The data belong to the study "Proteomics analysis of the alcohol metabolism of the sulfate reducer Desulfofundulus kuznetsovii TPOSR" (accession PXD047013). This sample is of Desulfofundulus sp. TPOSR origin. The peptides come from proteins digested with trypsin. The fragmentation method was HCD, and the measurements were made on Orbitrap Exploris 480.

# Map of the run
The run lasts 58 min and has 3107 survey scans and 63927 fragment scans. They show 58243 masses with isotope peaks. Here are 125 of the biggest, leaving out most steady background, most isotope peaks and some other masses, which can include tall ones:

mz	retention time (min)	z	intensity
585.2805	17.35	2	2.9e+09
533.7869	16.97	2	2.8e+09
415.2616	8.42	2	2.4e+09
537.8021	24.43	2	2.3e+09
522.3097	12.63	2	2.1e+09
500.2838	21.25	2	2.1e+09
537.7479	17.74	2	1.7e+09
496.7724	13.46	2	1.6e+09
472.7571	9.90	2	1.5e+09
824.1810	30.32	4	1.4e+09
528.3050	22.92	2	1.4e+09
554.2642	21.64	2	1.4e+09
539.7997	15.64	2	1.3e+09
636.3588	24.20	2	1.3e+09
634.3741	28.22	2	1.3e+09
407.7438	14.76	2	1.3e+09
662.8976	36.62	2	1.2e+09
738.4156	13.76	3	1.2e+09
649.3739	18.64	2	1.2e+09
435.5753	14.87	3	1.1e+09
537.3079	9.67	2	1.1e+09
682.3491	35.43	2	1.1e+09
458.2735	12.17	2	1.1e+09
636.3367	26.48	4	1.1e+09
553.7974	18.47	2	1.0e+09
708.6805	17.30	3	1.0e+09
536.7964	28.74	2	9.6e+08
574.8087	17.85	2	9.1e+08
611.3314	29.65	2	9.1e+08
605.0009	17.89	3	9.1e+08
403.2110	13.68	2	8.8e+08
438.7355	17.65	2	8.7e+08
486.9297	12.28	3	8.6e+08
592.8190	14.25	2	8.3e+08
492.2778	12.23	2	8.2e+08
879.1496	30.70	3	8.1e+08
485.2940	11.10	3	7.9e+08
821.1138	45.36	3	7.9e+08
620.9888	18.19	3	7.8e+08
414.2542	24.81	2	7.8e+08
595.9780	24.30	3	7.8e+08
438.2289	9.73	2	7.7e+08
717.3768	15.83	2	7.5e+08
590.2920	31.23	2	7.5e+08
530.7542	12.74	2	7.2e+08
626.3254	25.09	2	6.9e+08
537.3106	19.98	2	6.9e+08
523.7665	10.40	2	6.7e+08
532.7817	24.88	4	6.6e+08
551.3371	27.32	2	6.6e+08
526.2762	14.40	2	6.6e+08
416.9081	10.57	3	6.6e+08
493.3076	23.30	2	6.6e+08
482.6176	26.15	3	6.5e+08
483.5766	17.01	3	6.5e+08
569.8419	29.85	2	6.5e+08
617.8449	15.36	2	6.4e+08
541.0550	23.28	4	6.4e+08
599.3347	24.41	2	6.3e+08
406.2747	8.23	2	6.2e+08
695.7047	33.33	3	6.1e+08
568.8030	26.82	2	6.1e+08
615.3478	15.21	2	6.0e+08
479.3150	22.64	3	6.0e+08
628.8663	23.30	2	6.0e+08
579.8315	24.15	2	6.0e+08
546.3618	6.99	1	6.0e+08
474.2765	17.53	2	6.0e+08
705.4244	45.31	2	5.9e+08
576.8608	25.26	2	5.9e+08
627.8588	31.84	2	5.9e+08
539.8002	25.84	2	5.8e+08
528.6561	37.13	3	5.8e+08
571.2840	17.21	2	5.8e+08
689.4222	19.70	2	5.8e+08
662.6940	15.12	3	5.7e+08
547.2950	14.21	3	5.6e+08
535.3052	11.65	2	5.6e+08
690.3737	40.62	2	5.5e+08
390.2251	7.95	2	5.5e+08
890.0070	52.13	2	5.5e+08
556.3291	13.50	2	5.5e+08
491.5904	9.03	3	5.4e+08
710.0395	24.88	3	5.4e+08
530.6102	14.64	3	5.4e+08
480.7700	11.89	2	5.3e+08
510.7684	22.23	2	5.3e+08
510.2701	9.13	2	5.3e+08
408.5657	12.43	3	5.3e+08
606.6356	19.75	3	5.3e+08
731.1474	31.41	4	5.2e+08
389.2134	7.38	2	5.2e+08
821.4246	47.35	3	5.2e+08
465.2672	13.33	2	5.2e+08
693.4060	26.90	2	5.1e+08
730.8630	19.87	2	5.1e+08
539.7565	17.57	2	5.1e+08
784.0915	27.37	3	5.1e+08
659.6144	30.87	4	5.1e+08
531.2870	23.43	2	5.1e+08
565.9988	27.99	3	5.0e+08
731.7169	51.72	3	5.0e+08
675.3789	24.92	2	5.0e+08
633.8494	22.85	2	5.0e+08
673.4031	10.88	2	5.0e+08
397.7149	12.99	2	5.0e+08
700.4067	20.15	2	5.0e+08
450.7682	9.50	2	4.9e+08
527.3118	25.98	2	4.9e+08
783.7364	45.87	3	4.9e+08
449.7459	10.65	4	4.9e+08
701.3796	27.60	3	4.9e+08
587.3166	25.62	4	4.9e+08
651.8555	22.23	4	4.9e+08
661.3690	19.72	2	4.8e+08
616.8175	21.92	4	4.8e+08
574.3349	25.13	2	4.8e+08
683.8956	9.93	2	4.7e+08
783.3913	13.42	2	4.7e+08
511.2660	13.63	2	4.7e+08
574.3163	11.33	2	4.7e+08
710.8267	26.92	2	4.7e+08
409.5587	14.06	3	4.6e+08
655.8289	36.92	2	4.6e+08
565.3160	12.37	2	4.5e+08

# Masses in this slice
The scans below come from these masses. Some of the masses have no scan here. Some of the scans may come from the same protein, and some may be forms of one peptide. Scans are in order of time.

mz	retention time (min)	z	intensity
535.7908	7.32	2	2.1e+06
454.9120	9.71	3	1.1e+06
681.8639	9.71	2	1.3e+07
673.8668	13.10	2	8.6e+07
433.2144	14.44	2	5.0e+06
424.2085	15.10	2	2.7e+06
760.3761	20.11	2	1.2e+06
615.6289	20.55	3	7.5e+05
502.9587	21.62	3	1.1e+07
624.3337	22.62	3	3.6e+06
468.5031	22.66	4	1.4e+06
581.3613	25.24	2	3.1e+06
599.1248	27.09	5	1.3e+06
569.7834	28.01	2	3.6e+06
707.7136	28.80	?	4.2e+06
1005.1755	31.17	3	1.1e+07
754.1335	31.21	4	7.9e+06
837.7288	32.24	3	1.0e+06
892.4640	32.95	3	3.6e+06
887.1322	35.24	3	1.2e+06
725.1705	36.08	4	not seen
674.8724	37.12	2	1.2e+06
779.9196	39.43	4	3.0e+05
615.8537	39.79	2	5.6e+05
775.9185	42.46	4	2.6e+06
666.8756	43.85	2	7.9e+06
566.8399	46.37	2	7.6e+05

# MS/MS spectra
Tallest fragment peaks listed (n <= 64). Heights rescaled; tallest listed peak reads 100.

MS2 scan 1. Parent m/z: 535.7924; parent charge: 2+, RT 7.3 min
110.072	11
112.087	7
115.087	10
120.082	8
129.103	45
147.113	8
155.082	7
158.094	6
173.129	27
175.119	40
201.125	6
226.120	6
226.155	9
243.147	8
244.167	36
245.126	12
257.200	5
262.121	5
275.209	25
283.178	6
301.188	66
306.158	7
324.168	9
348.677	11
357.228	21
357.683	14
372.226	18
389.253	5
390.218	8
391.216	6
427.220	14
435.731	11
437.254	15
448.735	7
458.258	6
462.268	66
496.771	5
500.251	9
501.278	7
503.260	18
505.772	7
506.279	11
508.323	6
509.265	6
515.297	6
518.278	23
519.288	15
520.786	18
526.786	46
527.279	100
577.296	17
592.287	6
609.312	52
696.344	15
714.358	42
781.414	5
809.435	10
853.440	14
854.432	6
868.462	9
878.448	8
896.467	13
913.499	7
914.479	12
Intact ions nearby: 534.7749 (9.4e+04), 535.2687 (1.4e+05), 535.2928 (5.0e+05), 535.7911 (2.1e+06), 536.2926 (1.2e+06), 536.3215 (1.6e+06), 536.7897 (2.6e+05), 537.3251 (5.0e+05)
Best hit: SIRHDSISR (confidence 99%)
Labelled peaks:
y1 +R: 175.119
y4 +SIS: 462.268
y5 +D: 577.296
y6 +H: 714.358
y6^2: 357.683
y7^2 +R: 435.731
b2 +SI: 201.125
b3 +R: 357.228
b5 +HD: 609.312
b6 +S: 696.344
b6^2: 348.677
b7 +I: 809.435
b8 +S: 896.467
b8^2: 448.735
y1-NH3: 158.094
y2-NH3: 245.126
y7-NH3: 853.440
y7-NH3^2: 427.220
b5-NH3: 592.287
b8-H2O: 878.448
a2: 173.129
precursor-H2O^2: 526.786
precursor-NH3^2: 527.279
H immonium: 110.072
R-NH3 immonium: 112.087

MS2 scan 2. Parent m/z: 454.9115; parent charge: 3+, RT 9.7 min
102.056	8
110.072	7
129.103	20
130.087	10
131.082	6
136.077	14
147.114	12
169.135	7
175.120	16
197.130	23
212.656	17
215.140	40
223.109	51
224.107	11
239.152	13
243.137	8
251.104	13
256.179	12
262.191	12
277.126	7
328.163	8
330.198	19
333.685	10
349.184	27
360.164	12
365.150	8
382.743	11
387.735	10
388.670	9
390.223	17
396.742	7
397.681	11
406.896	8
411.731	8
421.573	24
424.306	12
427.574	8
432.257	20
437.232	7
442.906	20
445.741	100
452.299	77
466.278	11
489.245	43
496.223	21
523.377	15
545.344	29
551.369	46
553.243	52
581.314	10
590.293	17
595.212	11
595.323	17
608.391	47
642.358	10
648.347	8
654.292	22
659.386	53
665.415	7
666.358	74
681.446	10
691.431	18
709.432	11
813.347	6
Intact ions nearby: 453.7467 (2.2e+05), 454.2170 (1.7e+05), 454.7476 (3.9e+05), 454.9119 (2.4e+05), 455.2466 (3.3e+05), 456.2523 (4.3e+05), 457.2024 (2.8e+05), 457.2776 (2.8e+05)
Best hit: VRPVVGTTGM(ox)SSR (confidence 99%)
Labelled peaks:
y1 +R: 175.120
y3 +SS: 349.184
y4 +M(ox): 496.223
y5 +G: 553.243
y5^2: 277.126
y6 +T: 654.292
b2 +VR: 256.179
b4 +PV: 452.299
b5 +V: 551.369
b6 +G: 608.391
b7 +T: 709.432
y5-CH4SO: 489.245
y6-CH4SO: 590.293
y8-H2O^2: 397.681
b2-NH3: 239.152
b7-H2O: 691.431
b8-H2O^2: 396.742
a4: 424.306
a5: 523.377
a7: 681.446

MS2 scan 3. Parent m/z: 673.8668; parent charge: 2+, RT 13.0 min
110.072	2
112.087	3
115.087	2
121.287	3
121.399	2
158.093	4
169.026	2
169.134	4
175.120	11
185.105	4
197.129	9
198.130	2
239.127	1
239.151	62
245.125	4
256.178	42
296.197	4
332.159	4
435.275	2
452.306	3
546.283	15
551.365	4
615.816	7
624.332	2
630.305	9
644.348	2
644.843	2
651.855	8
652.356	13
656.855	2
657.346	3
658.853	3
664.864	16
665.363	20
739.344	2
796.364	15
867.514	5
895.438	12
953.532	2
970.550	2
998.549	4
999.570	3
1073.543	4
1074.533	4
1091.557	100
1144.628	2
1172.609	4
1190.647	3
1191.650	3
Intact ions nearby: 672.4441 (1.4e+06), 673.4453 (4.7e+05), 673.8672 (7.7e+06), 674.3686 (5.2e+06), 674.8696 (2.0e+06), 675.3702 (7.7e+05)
Relative to scan 2, the neutral mass is about 15.99 Da lighter. Recurring here: scan 2's b2, b4, b5 and y1.
Best hit: VRPVVGTTGMSSR (confidence 99%)
Labelled peaks:
y1 +R: 175.120
y7: 739.344
y8 +G: 796.364
y9 +V: 895.438
y11 +PV: 1091.557
y11^2: 546.283
y12^2 +R: 624.332
b2 +VR: 256.178
b4 +PV: 452.306
b5 +V: 551.365
b9: 867.514
b10 +M: 998.549
b12 +SS: 1172.609
y1-NH3: 158.093
y2-NH3: 245.125
y3-NH3: 332.159
y11-H2O: 1073.543
y11-NH3: 1074.533
y12-NH3^2: 615.816
b2-NH3: 239.151
b4-NH3: 435.275
a10: 970.550
precursor-H2O^2: 664.864
precursor-NH3^2: 665.363
int(PV-CO): 169.134
int(PV): 197.129
int(PVV): 296.197
R-NH3 immonium: 112.087
int(PV) 13C: 198.130

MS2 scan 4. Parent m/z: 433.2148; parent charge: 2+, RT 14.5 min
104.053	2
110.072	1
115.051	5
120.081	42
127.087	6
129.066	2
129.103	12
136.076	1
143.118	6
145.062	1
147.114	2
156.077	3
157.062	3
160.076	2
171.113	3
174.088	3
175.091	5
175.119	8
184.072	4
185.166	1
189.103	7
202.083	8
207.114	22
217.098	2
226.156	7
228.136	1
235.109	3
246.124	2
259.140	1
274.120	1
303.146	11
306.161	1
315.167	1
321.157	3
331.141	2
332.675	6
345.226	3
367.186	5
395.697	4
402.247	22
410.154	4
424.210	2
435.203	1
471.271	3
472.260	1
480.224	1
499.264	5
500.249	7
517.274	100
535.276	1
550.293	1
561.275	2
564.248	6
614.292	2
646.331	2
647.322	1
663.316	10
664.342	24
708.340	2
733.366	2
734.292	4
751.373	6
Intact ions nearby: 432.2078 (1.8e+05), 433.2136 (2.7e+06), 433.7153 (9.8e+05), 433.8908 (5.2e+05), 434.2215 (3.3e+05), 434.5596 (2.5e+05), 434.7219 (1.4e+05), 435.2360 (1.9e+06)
Best hit: GGSFDGGIR (confidence 99%)
Labelled peaks:
y1 +R: 175.119
y3 +GI: 345.226
y4 +G: 402.247
y5 +D: 517.274
y5^2: 259.140
y6 +F: 664.342
y6^2: 332.675
y7 +S: 751.373
b2 +GG: 115.051
b3 +S: 202.083
y5-H2O: 499.264
y5-NH3: 500.249
y6-H2O: 646.331
y6-NH3: 647.322
y7-H2O: 733.366
y7-H2O^2: 367.186
y8-H2O^2: 395.697
b3-H2O: 184.072
b4-H2O: 331.141
a3: 174.088
precursor-H2O^2: 424.210
int(GI-CO): 143.118
int(GS): 145.062
int(GI): 171.113
int(SF-CO): 207.114
int(SF-H2O): 217.098
int(GGI): 228.136
int(SF): 235.109
F immonium: 120.081

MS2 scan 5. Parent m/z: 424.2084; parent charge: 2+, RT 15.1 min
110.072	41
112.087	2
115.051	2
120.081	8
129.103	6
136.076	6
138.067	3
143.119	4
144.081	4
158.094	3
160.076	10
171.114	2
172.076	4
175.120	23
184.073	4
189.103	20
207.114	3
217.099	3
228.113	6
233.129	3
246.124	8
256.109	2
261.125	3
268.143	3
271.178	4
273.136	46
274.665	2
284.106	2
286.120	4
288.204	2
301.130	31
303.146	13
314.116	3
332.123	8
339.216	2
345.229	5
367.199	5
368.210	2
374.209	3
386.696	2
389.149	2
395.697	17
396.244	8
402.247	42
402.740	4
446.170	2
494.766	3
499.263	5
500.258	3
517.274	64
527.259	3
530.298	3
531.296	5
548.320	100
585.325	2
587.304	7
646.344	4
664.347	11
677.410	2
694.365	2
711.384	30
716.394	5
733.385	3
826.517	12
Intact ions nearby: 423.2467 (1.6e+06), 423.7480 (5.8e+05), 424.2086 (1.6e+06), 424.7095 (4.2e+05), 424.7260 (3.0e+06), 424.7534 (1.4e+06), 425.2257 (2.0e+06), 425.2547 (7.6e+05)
Against scan 4, the neutral mass is about 18.01 Da lighter. Shared peaks include scan 4's b2, y1, y3, y4, y5 and y6. Shifted by that mass: that scan's b3 to 184.073.
Best hit: GGS(-h2o)FDGGIR (confidence 90%)
Labelled peaks:
y1 +R: 175.120
y2 +I: 288.204
y3 +G: 345.229
y4 +G: 402.247
y5 +D: 517.274
y6 +F: 664.347
y8^2 +GS(-h2o): 395.697
b2 +GG: 115.051
b3 +S(-h2o): 184.073
b5 +FD: 446.170
y1-NH3: 158.094
y2-NH3: 271.178
y5-H2O: 499.263
y8-H2O^2: 386.696
int(S(-h2o)FD-H2O): 314.116
int(S(-h2o)FD): 332.123
int(GS(-h2o)FD): 389.149
R-NH3 immonium: 112.087
F immonium: 120.081

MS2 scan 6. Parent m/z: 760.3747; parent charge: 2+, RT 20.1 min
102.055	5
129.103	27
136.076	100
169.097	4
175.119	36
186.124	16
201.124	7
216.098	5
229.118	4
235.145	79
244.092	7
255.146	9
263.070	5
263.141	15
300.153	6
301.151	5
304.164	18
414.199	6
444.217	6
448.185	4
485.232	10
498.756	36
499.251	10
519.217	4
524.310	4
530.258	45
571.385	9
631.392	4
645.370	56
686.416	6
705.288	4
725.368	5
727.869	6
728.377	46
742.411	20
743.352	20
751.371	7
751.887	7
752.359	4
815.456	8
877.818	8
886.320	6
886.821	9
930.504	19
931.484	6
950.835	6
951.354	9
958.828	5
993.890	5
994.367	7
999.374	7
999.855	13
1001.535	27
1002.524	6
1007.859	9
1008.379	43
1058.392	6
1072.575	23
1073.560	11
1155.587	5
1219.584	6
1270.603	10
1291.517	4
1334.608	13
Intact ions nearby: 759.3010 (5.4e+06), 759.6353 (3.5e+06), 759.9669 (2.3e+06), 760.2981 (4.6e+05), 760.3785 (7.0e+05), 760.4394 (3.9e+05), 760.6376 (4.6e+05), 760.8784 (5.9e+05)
Best hit: GKDM(ox)AADEDLALVR (confidence 99%)
Labelled peaks:
y1 +R: 175.119
y5: 571.385
y6 +D: 686.416
y7 +E: 815.456
y8 +D: 930.504
y9 +A: 1001.535
y10 +A: 1072.575
y11 +M(ox): 1219.584
y12 +D: 1334.608
b2 +GK: 186.124
b3 +D: 301.151
b4 +M(ox): 448.185
b5 +A: 519.217
b7 +AD: 705.288
b2-NH3: 169.097
precursor-CH4SO^2: 728.377
precursor-H2O^2: 751.371
int(DLA): 300.153
E immonium: 102.055

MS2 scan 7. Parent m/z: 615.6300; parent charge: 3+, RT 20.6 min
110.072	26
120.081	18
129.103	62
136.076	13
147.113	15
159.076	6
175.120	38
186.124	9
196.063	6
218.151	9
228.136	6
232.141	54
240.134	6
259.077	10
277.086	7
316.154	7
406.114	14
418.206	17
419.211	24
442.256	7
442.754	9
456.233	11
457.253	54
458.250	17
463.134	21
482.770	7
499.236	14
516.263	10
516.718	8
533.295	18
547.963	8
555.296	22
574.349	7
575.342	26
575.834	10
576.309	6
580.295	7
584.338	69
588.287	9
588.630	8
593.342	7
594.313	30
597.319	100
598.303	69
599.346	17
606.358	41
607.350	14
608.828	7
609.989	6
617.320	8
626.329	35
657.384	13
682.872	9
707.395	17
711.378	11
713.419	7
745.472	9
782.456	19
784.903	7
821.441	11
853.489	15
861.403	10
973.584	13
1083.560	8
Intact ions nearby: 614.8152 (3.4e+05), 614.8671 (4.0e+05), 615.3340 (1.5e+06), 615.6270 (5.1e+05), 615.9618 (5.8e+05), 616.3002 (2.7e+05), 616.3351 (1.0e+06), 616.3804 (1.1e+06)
Best hit: EM(ox)M(ox)GLGETGSILHPANR (confidence 99%)
Labelled peaks:
y1 +R: 175.120
y4 +PAN: 457.253
y5 +H: 594.313
y6 +L: 707.395
y9^2 +GSI: 482.770
y10^2 +T: 533.295
y12^2 +GE: 626.329
y13^2 +L: 682.872
y14^2 +G: 711.378
y15^2 +M(ox): 784.903
b2 +EM(ox): 277.086
y12-H2O^2: 617.320
b2-H2O: 259.077
b3-H2O: 406.114
b4-H2O: 463.134
int(GLG): 228.136
H immonium: 110.072

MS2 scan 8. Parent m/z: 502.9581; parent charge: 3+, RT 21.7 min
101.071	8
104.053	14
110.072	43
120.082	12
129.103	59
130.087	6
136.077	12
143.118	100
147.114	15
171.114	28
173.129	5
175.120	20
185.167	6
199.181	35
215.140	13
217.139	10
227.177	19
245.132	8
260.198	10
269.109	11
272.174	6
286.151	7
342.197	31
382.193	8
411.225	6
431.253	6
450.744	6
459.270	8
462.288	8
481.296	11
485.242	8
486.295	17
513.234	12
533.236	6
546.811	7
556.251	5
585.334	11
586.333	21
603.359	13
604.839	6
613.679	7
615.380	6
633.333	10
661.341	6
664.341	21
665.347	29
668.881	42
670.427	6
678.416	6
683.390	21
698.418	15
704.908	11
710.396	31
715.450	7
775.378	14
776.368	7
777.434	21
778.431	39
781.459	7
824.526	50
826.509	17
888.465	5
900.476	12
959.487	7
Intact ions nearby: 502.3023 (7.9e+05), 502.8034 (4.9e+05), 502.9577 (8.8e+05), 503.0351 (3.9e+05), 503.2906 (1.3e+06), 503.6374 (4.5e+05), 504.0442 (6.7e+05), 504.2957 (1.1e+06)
Best hit: AVMLMHPIKPELK (confidence 99%)
Labelled peaks:
y1 +K: 147.114
y2 +L: 260.198
y4 +PE: 486.295
y7 +PIK: 824.526
y8^2 +H: 481.296
y10^2 +LM: 603.359
y11^2 +M: 668.881
b2 +AV: 171.114
y1-H2O: 129.103
y1-NH3: 130.087
a2: 143.118
int(LMH): 382.193
int(MLMH): 513.234
int(PIKPEL): 678.416
M immonium: 104.053
H immonium: 110.072
Further peaks fit a co-eluting peptide: RLDSLIKPPGSLGR (3+), giving y1 175.120, b5 585.334, y6 586.333, y7 683.390, b6 698.418

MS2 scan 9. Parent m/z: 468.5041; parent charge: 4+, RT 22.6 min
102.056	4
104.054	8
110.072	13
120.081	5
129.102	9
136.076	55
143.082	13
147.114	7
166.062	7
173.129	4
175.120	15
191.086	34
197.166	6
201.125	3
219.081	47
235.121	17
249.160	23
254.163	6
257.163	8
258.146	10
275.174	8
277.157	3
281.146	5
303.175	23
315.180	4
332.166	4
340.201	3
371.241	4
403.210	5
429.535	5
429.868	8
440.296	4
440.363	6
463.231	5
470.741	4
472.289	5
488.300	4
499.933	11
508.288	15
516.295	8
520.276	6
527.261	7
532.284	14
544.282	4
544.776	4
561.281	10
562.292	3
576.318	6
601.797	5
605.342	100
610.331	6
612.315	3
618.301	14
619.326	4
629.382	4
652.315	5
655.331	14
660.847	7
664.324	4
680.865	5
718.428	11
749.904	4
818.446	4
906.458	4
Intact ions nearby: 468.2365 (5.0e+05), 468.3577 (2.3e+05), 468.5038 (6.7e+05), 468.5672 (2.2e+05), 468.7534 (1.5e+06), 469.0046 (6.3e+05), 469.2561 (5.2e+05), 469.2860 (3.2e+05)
Best hit: YLPHVEIIELHHDQK (confidence 99%)
Labelled peaks:
y1 +K: 147.114
y2 +Q: 275.174
y4 +HD: 527.261
y5 +H: 664.324
y7 +EL: 906.458
y11^2: 680.865
y12^3 +H: 499.933
y13^3 +P: 532.284
b2 +YL: 277.157
b5 +PHV: 610.331
y1-H2O: 129.102
y2-H2O: 257.163
y2-NH3: 258.146
a2: 249.160
int(PHVE): 463.231
int(PHVEI): 576.318
E immonium: 102.056
H immonium: 110.072
Y immonium: 136.076

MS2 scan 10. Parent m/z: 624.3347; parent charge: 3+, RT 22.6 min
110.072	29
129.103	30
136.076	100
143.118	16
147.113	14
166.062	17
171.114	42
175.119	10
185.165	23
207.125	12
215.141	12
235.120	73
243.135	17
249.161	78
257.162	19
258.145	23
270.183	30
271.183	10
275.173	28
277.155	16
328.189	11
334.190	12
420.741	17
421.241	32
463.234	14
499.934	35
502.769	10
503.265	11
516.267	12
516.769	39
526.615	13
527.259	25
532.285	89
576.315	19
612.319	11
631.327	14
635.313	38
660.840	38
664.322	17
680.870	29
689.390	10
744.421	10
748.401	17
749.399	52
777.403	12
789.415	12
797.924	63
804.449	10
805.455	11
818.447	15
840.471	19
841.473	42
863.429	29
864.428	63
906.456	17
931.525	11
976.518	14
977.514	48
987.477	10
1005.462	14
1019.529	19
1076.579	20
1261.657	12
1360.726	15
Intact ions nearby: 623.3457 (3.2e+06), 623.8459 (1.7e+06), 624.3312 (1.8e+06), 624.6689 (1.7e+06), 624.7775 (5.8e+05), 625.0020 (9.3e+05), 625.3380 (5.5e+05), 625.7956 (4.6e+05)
Same neutral mass as scan 9, in a different charge state and at about the same time. Shared peaks include that scan's b2, y1, y2, y4, y5, y11^2, y12^3 and y13^3.
Best hit: YLPHVEIIELHHDQK (confidence 99%)
Labelled peaks:
y1 +K: 147.113
y2 +Q: 275.173
y4 +HD: 527.259
y5 +H: 664.322
y6 +L: 777.403
y8 +IE: 1019.529
y10 +EI: 1261.657
y10^2: 631.327
y11 +V: 1360.726
y11^2: 680.870
y12^2 +H: 749.399
y12^3: 499.934
y13^2 +P: 797.924
y13^3: 532.285
b2 +YL: 277.155
y1-H2O: 129.103
y2-H2O: 257.162
y2-NH3: 258.145
y13-NH3^2: 789.415
b9-H2O: 1076.579
a2: 249.161
int(PHV): 334.190
int(PHVE): 463.234
int(PHVEI): 576.315
H immonium: 110.072
Y immonium: 136.076

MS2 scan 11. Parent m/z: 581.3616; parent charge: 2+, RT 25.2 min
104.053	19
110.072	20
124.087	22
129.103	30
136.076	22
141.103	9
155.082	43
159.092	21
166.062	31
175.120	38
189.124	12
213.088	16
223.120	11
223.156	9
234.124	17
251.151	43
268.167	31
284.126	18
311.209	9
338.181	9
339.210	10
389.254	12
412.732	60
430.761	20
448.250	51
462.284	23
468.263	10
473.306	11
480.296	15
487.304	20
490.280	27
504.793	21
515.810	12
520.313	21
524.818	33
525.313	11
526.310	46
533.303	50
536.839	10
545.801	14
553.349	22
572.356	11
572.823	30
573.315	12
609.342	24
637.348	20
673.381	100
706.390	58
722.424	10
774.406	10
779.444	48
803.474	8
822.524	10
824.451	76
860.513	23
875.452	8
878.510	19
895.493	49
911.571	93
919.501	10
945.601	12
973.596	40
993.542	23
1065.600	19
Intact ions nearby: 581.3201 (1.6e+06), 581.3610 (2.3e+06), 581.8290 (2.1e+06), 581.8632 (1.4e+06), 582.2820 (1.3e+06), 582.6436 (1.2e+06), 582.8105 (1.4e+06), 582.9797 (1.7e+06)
Best hit: IHSVRLPGLVA (confidence 99%)
Labelled peaks:
y2 +VA: 189.124
y9: 911.571
y10^2 +H: 524.818
b2 +IH: 251.151
b3 +S: 338.181
b8: 860.513
b8^2: 430.761
b9 +L: 973.596
b9^2: 487.304
b10^2 +V: 536.839
y10-H2O^2: 515.810
a2: 223.156
a9: 945.601
precursor-H2O^2: 572.356
int(LPG): 268.167
H immonium: 110.072

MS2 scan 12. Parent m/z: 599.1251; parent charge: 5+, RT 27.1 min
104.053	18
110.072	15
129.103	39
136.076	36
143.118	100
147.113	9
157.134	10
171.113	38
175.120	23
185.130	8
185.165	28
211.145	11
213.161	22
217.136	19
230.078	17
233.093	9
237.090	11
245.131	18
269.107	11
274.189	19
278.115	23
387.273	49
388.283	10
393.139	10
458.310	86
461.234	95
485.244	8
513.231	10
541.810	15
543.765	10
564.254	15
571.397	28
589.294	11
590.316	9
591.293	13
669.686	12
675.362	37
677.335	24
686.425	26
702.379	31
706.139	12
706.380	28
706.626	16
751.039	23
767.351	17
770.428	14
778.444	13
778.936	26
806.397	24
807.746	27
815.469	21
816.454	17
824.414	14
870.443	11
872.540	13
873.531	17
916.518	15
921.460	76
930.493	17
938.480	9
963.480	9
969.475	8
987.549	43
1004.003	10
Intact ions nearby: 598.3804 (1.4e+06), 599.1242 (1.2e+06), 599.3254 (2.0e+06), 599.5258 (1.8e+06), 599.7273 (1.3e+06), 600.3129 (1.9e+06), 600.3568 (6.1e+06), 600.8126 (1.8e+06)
Compared with scan 6, the neutral mass is about 1471.85 Da heavier. Shared peaks include scan 6's y1, y5, y6, y7 and y8.
Best hit: AVMLMHPIKPELKGKDMAADEDLALVR (confidence 90%)
Labelled peaks:
y1 +R: 175.120
y2 +V: 274.189
y3 +L: 387.273
y4 +A: 458.310
y5 +L: 571.397
y6 +D: 686.425
y7 +E: 815.469
y8 +D: 930.493
y21^3: 770.428
b2 +AV: 171.113
b22^3: 807.746
a2: 143.118
int(MLMH): 513.231
M immonium: 104.053
H immonium: 110.072

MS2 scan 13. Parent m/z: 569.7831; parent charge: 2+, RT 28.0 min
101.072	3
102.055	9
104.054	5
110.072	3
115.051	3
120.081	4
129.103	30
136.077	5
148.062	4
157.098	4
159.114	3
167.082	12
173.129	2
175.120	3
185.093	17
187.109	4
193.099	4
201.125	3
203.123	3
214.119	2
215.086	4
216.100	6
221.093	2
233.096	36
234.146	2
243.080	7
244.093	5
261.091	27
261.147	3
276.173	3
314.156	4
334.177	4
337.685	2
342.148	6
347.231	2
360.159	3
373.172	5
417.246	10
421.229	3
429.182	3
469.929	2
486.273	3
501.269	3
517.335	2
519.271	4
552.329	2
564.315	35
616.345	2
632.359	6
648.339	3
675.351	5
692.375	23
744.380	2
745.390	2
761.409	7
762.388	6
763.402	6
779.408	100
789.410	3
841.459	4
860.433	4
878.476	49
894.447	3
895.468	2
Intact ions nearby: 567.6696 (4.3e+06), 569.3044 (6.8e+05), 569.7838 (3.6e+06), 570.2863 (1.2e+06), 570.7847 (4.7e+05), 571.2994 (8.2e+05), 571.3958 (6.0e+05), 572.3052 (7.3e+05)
Best hit: EMVSQFRLE (confidence 99%)
Labelled peaks:
y1 +E: 148.062
y2 +L: 261.147
y3 +R: 417.246
y4 +F: 564.315
y5 +Q: 692.375
y6 +S: 779.408
y7 +V: 878.476
b2 +EM: 261.091
b3 +V: 360.159
y5-NH3: 675.351
y5-H2O^2: 337.685
y6-NH3: 762.388
b2-H2O: 243.080
b3-H2O: 342.148
b4-H2O: 429.182
a1: 102.055
a2: 233.096
int(VS-CO): 159.114
int(VS): 187.109
int(SQ): 216.100
int(SQFR): 519.271
Q immonium: 101.072
M immonium: 104.054
F immonium: 120.081

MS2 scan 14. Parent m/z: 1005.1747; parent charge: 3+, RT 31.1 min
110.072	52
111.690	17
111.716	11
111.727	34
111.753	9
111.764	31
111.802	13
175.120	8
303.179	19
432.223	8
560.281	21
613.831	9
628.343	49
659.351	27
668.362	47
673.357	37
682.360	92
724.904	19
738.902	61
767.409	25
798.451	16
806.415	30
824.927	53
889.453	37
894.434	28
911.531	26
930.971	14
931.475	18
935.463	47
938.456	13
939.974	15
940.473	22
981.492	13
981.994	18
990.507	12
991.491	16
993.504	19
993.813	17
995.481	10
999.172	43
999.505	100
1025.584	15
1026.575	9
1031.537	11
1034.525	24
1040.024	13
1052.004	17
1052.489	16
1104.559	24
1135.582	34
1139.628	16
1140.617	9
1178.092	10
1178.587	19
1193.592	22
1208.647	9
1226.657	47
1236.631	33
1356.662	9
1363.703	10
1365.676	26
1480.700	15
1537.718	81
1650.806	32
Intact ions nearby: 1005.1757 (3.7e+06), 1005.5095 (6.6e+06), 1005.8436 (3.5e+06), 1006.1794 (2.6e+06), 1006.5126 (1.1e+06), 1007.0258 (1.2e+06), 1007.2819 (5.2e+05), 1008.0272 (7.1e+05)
Best hit: SLGRVDGLINNSHLGDETTVEFVQEGAR (confidence 99%)
Labelled peaks:
y1 +R: 175.120
y3 +GA: 303.179
y4 +E: 432.223
y5 +Q: 560.281
y6 +V: 659.351
y7 +F: 806.415
y8 +E: 935.463
y9 +V: 1034.525
y10 +T: 1135.582
y11 +T: 1236.631
y12 +E: 1365.676
y13 +D: 1480.700
y14 +G: 1537.718
y15 +L: 1650.806
y16^2 +H: 894.434
y19^2 +NNS: 1052.004
y22^2 +GLI: 1193.592
b6: 628.343
b8 +GL: 798.451
b9 +I: 911.531
b10 +N: 1025.584
b11 +N: 1139.628
b12 +S: 1226.657
b12^2: 613.831
b13 +H: 1363.703
b13^2: 682.360
b14^2 +L: 738.902
b15^2 +G: 767.409
b16^2 +D: 824.927
b17^2 +E: 889.453
b18^2 +T: 939.974
b19^2 +T: 990.507
b20^2 +V: 1040.024
b21^2 +E: 1104.559
b22^2 +F: 1178.092
b12-H2O: 1208.647
b13-H2O^2: 673.357
b18-H2O^2: 930.971
b19-H2O^2: 981.492
b19-NH3^2: 981.994
precursor-H2O^3: 999.172
precursor-NH3^3: 999.505
H immonium: 110.072
b18-H2O^2 13C: 931.475
b18^2 13C: 940.473
b22^2 13C: 1178.587

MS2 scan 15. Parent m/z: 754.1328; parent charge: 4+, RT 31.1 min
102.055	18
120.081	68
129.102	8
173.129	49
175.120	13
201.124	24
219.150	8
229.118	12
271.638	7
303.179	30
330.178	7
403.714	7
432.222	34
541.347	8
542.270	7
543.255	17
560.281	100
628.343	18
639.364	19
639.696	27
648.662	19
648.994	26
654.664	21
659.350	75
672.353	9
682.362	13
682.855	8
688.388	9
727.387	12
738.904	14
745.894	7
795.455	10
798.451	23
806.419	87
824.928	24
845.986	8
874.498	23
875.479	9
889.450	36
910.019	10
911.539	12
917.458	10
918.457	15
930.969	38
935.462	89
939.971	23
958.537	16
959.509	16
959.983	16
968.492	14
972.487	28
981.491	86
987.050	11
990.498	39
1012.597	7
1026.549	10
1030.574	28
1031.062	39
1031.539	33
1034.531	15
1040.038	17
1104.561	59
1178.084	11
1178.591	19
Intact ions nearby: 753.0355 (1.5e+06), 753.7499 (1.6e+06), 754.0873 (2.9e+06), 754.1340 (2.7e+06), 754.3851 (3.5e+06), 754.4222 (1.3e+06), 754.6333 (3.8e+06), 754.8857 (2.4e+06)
The same neutral mass as scan 14, at another charge and at about the same time. Recurring here: that scan's y1, y3, y4, y5, y6, y7, y8 and y9.
Best hit: SLGRVDGLINNSHLGDETTVEFVQEGAR (confidence 99%)
Labelled peaks:
y1 +R: 175.120
y3 +GA: 303.179
y4 +E: 432.222
y5 +Q: 560.281
y6 +V: 659.350
y6^2: 330.178
y7 +F: 806.419
y7^2: 403.714
y8 +E: 935.462
y9 +V: 1034.531
b2 +SL: 201.124
b6: 628.343
b8 +GL: 798.451
b9 +I: 911.539
b13^2: 682.362
b14^2 +L: 738.904
b16^2 +GD: 824.928
b17^2 +E: 889.450
b18^2 +T: 939.971
b19^2 +T: 990.498
b20^2 +V: 1040.038
b21^2 +E: 1104.561
b22^2 +F: 1178.084
y5-H2O: 542.270
y5-NH3: 543.255
y5-H2O^2: 271.638
y8-H2O: 917.458
b18-H2O^2: 930.969
b19-H2O^2: 981.491
a2: 173.129
int(VE): 229.118
E immonium: 102.055
F immonium: 120.081
b22^2 13C: 1178.591

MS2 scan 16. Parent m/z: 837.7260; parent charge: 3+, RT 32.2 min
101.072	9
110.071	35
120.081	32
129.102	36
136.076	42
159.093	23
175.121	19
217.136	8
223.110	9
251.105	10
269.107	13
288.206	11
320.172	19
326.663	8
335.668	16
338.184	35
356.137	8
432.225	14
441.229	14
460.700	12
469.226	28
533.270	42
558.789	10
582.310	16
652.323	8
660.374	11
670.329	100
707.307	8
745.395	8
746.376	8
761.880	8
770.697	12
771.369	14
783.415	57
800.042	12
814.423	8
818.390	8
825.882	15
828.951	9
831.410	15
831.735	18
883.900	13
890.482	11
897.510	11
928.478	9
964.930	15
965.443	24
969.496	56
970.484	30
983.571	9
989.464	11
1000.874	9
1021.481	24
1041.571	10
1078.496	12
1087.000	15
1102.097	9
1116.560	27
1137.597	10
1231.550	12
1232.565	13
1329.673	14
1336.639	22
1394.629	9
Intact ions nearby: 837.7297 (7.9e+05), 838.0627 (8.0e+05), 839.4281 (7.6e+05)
Best hit: ISHMLYDEGQGYFWIHTAGER at M+1 (confidence 99%)
Labelled peaks:
y1 +R: 175.121
y4 +AGE: 432.225
y5 +T: 533.270
y6 +H: 670.329
y6^2: 335.668
y7 +I: 783.415
y8 +W: 969.496
y9 +F: 1116.560
y9^2: 558.789
y11 +GY: 1336.639
y14^2 +EGQ: 825.882
y16^2 +YD: 964.930
y17^2 +L: 1021.481
y18^2 +M: 1087.000
b3 +ISH: 338.184
b4 +M: 469.226
b5 +L: 582.310
b11: 1231.550
b12 +Y: 1394.629
b16^2: 989.464
y6-H2O: 652.323
y6-H2O^2: 326.663
y18-NH3^2: 1078.496
b3-H2O: 320.172
a4: 441.229
int(HM): 269.107
Q immonium: 101.072
H immonium: 110.071
F immonium: 120.081
Y immonium: 136.076
W immonium: 159.093

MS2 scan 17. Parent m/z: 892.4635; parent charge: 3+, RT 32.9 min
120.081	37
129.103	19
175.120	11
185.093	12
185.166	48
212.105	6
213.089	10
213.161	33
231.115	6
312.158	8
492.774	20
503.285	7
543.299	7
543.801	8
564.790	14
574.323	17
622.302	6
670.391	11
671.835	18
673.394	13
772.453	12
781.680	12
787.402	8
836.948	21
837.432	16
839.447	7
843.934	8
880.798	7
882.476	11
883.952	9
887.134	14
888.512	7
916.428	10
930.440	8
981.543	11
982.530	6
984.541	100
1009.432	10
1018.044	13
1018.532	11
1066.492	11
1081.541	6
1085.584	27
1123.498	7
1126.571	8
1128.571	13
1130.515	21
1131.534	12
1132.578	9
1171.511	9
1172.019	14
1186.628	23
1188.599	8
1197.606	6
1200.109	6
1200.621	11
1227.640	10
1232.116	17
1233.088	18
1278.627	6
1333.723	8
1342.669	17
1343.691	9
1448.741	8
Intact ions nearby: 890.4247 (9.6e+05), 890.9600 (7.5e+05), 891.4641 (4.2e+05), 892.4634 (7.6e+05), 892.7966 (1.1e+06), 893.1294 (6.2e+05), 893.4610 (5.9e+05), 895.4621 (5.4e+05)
Best hit: VLAETRPDVM(ox)VDFTTPDVVAENIK (confidence 99%)
Labelled peaks:
y4: 503.285
y5 +A: 574.323
y6 +V: 673.394
y7 +V: 772.453
y9 +PD: 984.541
y9^2: 492.774
y10 +T: 1085.584
y10^2: 543.299
y11 +T: 1186.628
y12 +F: 1333.723
y13 +D: 1448.741
y19^2: 1081.541
y22^2 +AET: 1232.116
b2 +VL: 213.161
b6: 670.391
b8 +PD: 882.476
b9 +V: 981.543
b10 +M(ox): 1128.571
b10^2: 564.790
b11 +V: 1227.640
b12 +D: 1342.669
b12^2: 671.835
y1-H2O: 129.103
y22-CH4SO^2: 1200.109
a2: 185.166
int(PD-CO): 185.093
int(PD): 213.089
int(PDV): 312.158
F immonium: 120.081
y10^2 13C: 543.801
y22-CH4SO^2 13C: 1200.621

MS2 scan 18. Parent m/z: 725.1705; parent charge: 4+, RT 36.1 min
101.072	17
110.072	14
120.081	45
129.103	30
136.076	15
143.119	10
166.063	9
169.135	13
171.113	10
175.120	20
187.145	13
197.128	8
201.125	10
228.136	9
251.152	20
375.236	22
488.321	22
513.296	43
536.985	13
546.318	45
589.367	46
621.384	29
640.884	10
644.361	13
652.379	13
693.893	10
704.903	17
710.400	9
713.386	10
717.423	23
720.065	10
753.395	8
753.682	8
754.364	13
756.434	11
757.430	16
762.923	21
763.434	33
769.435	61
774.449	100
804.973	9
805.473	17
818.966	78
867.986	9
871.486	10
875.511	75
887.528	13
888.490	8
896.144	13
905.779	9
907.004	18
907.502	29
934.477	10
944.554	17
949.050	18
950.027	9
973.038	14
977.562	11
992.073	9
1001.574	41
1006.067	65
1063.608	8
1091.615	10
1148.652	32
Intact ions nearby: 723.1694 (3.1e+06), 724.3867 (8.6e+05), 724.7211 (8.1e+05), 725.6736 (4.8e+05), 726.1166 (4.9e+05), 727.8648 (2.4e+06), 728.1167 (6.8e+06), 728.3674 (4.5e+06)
Best hit: IHSVRLPGLVAHQEVIFGGLGQTLSIR (confidence 99%)
Labelled peaks:
y1 +R: 175.120
y3 +SI: 375.236
y4 +L: 488.321
y5 +T: 589.367
y6 +Q: 717.423
y7 +G: 774.449
y8 +L: 887.528
y9 +G: 944.554
y10 +G: 1001.574
y11 +F: 1148.652
b2 +IH: 251.152
b12^2: 640.884
b14^2 +QE: 769.435
b14^3: 513.296
b15^2 +V: 818.966
b15^3: 546.318
b16^2 +I: 875.511
b17^2 +F: 949.050
b18^2 +G: 977.562
b19^2 +G: 1006.067
y7-H2O: 756.434
y7-NH3: 757.430
int(GL-CO): 143.119
int(GL): 171.113
int(LS): 201.125
int(GGL): 228.136
Q immonium: 101.072
H immonium: 110.072
F immonium: 120.081

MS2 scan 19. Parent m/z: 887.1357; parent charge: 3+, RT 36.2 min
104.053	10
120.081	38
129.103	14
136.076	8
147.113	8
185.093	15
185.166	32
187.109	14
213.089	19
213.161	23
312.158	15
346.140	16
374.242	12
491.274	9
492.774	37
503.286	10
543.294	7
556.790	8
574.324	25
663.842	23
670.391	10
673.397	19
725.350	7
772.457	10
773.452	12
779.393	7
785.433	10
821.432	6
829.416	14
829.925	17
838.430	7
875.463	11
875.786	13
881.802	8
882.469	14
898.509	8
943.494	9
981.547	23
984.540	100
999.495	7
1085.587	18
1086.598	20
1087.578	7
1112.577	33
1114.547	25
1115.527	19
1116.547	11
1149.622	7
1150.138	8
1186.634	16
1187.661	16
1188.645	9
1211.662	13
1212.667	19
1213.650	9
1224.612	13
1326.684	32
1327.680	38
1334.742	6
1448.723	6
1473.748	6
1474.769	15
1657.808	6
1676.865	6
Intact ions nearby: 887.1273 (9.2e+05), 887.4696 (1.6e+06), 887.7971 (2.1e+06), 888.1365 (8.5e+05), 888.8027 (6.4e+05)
Compared with scan 17, this peptide measures about 15.98 Da lighter. Shared peaks include scan 17's y6, y7, y9, y9^2, y10, y10^2, y11 and y13. Shifted by that mass, divided by the ion's charge: that scan's b10 to 1112.577, b10^2 to 556.790, b11 to 1211.662, b12 to 1326.684, b12^2 to 663.842.
Best hit: VLAETRPDVMVDFTTPDVVAENIK (confidence 90%)
Labelled peaks:
y1 +K: 147.113
y3 +NI: 374.242
y4 +E: 503.286
y5 +A: 574.324
y6 +V: 673.397
y7 +V: 772.457
y9 +PD: 984.540
y9^2: 492.774
y10 +T: 1085.587
y10^2: 543.294
y11 +T: 1186.634
y13 +DF: 1448.723
b2 +VL: 213.161
b6: 670.391
b8 +PD: 882.469
b9 +V: 981.547
b9^2: 491.274
b10 +M: 1112.577
b10^2: 556.790
b11 +V: 1211.662
b12 +D: 1326.684
b12^2: 663.842
b13 +F: 1473.748
b15^2 +TT: 838.430
y1-H2O: 129.103
b14-NH3^2: 779.393
b15-H2O: 1657.808
b15-H2O^2: 829.416
b15-NH3^2: 829.925
a2: 185.166
int(PD-CO): 185.093
int(PD): 213.089
int(PDV): 312.158
M immonium: 104.053
F immonium: 120.081
y10 13C: 1086.598
b11 13C: 1212.667
b12 13C: 1327.680

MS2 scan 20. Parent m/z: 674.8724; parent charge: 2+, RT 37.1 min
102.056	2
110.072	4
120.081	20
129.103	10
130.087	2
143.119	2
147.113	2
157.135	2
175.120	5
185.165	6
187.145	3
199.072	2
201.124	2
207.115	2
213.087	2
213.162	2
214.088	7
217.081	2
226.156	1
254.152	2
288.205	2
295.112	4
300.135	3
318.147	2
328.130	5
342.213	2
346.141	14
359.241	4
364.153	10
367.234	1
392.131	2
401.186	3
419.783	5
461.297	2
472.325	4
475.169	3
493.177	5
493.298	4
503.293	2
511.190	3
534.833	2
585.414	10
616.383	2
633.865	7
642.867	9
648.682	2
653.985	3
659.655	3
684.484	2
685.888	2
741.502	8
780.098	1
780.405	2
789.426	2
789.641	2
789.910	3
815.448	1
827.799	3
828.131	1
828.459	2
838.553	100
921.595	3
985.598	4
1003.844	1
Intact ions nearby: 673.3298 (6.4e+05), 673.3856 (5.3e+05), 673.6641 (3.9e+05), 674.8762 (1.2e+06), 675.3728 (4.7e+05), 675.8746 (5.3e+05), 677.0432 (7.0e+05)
Best hit: ESFM(ox)PGVLLAIR (confidence 99%)
Labelled peaks:
y1 +R: 175.120
y2 +I: 288.205
y3 +A: 359.241
y4 +L: 472.325
y5 +L: 585.414
y6 +V: 684.484
y7 +G: 741.502
y8 +P: 838.553
y8^2: 419.783
y9 +M(ox): 985.598
y9^2: 493.298
b2 +ES: 217.081
b3 +F: 364.153
b4 +M(ox): 511.190
y3-NH3: 342.213
y9-CH4SO: 921.595
b2-H2O: 199.072
b3-H2O: 346.141
b4-H2O: 493.177
a1: 102.056
int(VL-CO): 185.165
int(VL): 213.162
int(PGV): 254.152
int(FM(ox)): 295.112
int(PGVL): 367.234
int(M(ox)PGV): 401.186
F immonium: 120.081

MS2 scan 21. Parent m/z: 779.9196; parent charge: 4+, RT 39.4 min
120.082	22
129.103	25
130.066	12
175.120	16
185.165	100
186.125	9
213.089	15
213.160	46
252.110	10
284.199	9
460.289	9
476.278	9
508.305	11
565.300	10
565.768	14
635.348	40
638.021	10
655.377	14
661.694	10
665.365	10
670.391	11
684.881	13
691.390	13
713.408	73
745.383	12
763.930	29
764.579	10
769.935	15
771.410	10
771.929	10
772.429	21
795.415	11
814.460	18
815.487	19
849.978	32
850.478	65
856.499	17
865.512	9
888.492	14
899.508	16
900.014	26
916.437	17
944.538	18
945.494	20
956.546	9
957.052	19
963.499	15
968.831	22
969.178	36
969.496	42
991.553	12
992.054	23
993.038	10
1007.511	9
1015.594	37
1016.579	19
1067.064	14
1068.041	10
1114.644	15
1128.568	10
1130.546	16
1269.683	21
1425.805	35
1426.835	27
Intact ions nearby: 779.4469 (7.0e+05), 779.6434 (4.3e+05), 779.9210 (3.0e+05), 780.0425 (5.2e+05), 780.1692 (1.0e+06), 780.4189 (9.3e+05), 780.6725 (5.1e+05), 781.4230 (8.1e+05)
Compared with scan 17, this peptide measures about 441.28 Da heavier. Shared peaks include scan 17's b2, b6 and b10. Shifted by that mass, divided by the ion's charge: that scan's y5 to 1015.594 (y9 here), y9 to 1425.805 (y13 here), y9^2 to 713.408 (y13^2 here), y10^2 to 763.930 (y14^2 here).
Best hit: VLAETRPDVM(ox)VDFTTPDVVAENIKTALR (confidence 90%)
Labelled peaks:
y1 +R: 175.120
y4 +TAL: 460.289
y8: 944.538
y9 +A: 1015.594
y9^2: 508.305
y10 +V: 1114.644
y13 +PDV: 1425.805
y13^2: 713.408
y14^2 +T: 763.930
y15^2 +T: 814.460
y17^2 +DF: 945.494
y26^3: 968.831
b2 +VL: 213.160
b3 +A: 284.199
b6 +ETR: 670.391
b10: 1128.568
b13^2 +VDF: 745.383
a2: 185.165
F immonium: 120.082

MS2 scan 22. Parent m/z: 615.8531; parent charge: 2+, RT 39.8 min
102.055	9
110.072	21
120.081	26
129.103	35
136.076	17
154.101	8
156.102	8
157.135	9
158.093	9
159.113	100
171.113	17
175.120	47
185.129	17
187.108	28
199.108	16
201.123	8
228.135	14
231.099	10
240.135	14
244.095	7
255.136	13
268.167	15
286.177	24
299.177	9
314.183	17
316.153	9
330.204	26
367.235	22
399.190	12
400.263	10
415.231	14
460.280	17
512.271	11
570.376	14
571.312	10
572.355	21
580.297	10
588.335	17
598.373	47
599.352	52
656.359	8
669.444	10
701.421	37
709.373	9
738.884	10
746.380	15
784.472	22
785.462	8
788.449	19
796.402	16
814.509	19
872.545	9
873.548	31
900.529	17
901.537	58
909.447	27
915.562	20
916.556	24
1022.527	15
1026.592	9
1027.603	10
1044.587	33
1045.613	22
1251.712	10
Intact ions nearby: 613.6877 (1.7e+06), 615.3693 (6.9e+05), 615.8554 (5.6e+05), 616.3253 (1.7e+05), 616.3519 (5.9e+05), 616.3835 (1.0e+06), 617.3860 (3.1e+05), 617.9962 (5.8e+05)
Best hit: SVETLIQAIEK (confidence 99%)
Labelled peaks:
y4: 460.280
y5 +Q: 588.335
y6 +I: 701.421
y7 +L: 814.509
y8 +T: 915.562
y9 +E: 1044.587
b2 +SV: 187.108
b3 +E: 316.153
y1-H2O: 129.103
y5-NH3: 571.312
y9-H2O: 1026.592
b4-H2O: 399.190
b5-H2O: 512.271
a2: 159.113
E immonium: 102.055
y9-H2O 13C: 1027.603

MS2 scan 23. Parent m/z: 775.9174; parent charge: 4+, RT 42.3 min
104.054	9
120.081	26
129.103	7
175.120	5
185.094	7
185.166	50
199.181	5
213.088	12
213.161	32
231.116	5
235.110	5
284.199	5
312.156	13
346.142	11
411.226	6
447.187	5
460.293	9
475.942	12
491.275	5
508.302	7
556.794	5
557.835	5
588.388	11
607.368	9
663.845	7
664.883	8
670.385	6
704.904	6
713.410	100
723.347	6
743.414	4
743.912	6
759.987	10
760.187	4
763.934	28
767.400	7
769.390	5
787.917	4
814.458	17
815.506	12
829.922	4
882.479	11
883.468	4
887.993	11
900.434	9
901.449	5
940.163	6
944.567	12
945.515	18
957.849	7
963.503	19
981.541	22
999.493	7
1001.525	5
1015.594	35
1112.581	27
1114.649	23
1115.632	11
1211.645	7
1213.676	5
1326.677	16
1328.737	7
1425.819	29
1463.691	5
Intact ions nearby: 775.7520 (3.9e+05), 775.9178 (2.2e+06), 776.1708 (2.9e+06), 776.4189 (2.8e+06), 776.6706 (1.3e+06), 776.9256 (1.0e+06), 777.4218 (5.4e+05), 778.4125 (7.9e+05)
Against scan 21, the neutral mass is about 16.01 Da lighter. Recurring here: that scan's y4, y9, y9^2, y13, y13^2, y14^2, y15^2 and y17^2. Moved by the same mass, divided by the ion's charge: scan 21's b10 to 1112.581, y26^3 to 963.503.
Best hit: VLAETRPDVMVDFTTPDVVAENIKTALR (confidence 99%)
Labelled peaks:
y1 +R: 175.120
y4 +TAL: 460.293
y5 +K: 588.388
y7 +NI: 815.506
y8 +E: 944.567
y9 +A: 1015.594
y9^2: 508.302
y10^2 +V: 557.835
y11^2 +V: 607.368
y12^2 +D: 664.883
y13 +P: 1425.819
y13^2: 713.410
y13^3: 475.942
y14^2 +T: 763.934
y15^2 +T: 814.458
y16^2 +F: 887.993
y17^2 +D: 945.515
y26^3: 963.503
b2 +VL: 213.161
b3 +A: 284.199
b6 +ETR: 670.385
b8 +PD: 882.479
b9 +V: 981.541
b9^2: 491.275
b10 +M: 1112.581
b10^2: 556.794
b11 +V: 1211.645
b12 +D: 1326.677
b12^2: 663.845
y13-NH3^2: 704.904
b15-NH3^2: 829.922
a2: 185.166
int(PD-CO): 185.094
int(PD): 213.088
int(VM): 231.116
int(PDV): 312.156
int(DVM): 346.142
int(PDVV): 411.226
M immonium: 104.054
F immonium: 120.081

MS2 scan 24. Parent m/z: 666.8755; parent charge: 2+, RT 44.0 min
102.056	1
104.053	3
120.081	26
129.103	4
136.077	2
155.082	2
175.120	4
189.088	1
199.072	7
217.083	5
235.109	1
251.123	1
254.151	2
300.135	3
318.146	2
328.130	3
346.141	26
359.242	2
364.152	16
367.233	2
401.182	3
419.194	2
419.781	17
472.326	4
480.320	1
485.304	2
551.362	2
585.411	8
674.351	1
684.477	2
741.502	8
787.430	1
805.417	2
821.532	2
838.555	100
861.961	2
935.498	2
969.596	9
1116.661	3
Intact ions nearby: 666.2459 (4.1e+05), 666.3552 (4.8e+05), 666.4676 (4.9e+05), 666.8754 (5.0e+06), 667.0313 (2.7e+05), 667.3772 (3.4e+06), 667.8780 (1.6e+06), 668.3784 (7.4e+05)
Relative to scan 20, this peptide measures about 15.99 Da lighter. The peaks in common include that scan's y1, y3, y4, y5, y6, y7, y8 and y8^2. Moved by the same mass, divided by the ion's charge: that scan's y9 to 969.596, y9^2 to 485.304.
Best hit: ESFMPGVLLAIR (confidence 99%)
Labelled peaks:
y1 +R: 175.120
y3 +AI: 359.242
y4 +L: 472.326
y5 +L: 585.411
y6 +V: 684.477
y7 +G: 741.502
y8 +P: 838.555
y8^2: 419.781
y9 +M: 969.596
y9^2: 485.304
y10 +F: 1116.661
b2 +ES: 217.083
b3 +F: 364.152
y8-NH3: 821.532
b2-H2O: 199.072
b3-H2O: 346.141
a1: 102.056
a2: 189.088
int(PG): 155.082
int(SF): 235.109
int(PGV): 254.151
int(PGVL): 367.233
int(PGVLL): 480.320
int(PGVLLA): 551.362
M immonium: 104.053
F immonium: 120.081

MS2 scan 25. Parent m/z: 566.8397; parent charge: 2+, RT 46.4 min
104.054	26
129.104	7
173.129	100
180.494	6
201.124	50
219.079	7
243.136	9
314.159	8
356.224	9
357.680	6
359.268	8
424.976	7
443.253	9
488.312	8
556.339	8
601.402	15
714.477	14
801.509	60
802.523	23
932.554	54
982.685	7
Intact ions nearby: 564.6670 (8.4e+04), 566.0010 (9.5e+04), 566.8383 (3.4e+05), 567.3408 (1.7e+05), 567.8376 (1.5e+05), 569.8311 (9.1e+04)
Best hit: SLMSIIELVK (confidence 99%)
Labelled peaks:
y3 +LVK: 359.268
y4 +E: 488.312
y5 +I: 601.402
y6 +I: 714.477
y7 +S: 801.509
y8 +M: 932.554
b2 +SL: 201.124
y1-H2O: 129.104
b3-H2O: 314.159
a2: 173.129
int(MS): 219.079
int(IE): 243.136
int(SIIE): 443.253
M immonium: 104.054

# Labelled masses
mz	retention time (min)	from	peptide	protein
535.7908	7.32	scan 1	SIRHDSISR	dapB
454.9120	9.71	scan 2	VRPVVGTTGM(ox)SSR	dapB
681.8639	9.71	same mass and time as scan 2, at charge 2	VRPVVGTTGM(ox)SSR	dapB
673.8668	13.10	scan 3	VRPVVGTTGMSSR	dapB
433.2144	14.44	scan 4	GGSFDGGIR	dapB
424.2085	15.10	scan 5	GGS(-h2o)FDGGIR	dapB
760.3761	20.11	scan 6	GKDM(ox)AADEDLALVR	Methyl-accepting chemotaxis sensory transducer with Cache sensor (A0A1M6IZA0)
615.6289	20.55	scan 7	EM(ox)M(ox)GLGETGSILHPANR	ATP synthase (A0A1M6HU19)
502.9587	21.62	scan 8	AVMLMHPIKPELK	Methyl-accepting chemotaxis sensory transducer with Cache sensor (A0A1M6IZA0)
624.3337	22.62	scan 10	YLPHVEIIELHHDQK	dapB
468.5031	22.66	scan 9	YLPHVEIIELHHDQK	dapB
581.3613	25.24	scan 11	IHSVRLPGLVA	dapB
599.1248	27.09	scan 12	AVMLMHPIKPELKGKDMAADEDLALVR	Methyl-accepting chemotaxis sensory transducer with Cache sensor (A0A1M6IZA0)
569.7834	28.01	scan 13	EMVSQFRLE	Methyl-accepting chemotaxis sensory transducer with Cache sensor (A0A1M6IZA0)
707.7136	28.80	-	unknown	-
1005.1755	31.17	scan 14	SLGRVDGLINNSHLGDETTVEFVQEGAR	ATP synthase (A0A1M6HU19)
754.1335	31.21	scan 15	SLGRVDGLINNSHLGDETTVEFVQEGAR	ATP synthase (A0A1M6HU19)
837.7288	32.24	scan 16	ISHMLYDEGQGYFWIHTAGER at M+1	Methyl-accepting chemotaxis sensory transducer with Cache sensor (A0A1M6IZA0)
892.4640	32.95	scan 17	VLAETRPDVM(ox)VDFTTPDVVAENIK	dapB
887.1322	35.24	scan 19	VLAETRPDVMVDFTTPDVVAENIK	dapB
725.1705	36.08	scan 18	IHSVRLPGLVAHQEVIFGGLGQTLSIR	dapB
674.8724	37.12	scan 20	ESFM(ox)PGVLLAIR	dapB
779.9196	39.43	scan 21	VLAETRPDVM(ox)VDFTTPDVVAENIKTALR	dapB
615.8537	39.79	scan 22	SVETLIQAIEK	Methyl-accepting chemotaxis sensory transducer with Cache sensor (A0A1M6IZA0)
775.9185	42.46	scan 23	VLAETRPDVMVDFTTPDVVAENIKTALR	dapB
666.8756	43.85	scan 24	ESFMPGVLLAIR	dapB
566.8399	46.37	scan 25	SLMSIIELVK	Methyl-accepting chemotaxis sensory transducer with Cache sensor (A0A1M6IZA0)

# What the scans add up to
- Scans 1, 2, 3, 4, 5, 9, 10, 11, 17, 18, 19, 20, 21, 23 and 24: 9 peptides of 4-hydroxy-tetrahydrodipicolinate reductase (dapB, A0A1M6B6A5, Desulfofundulus thermosubterraneus). These scans cover residues 50-77, 80-92, 131-145 and 183-236 of its 254 residues.
- Scans 6, 8, 12, 13, 16, 22 and 25: 7 peptides of Methyl-accepting chemotaxis sensory transducer with Cache sensor (SAMN02745219_02457, A0A1M6IZA0, Desulfofundulus thermosubterraneus). These scans cover residues 94-141, 405-415, 510-519 and 572-580 of its 580 residues.
- Scans 7, 14 and 15: 2 peptides of ATP synthase (SAMN02745219_02099, A0A1M6HU19, Desulfofundulus thermosubterraneus). These scans cover residues 76-92 and 152-179 of its 227 residues.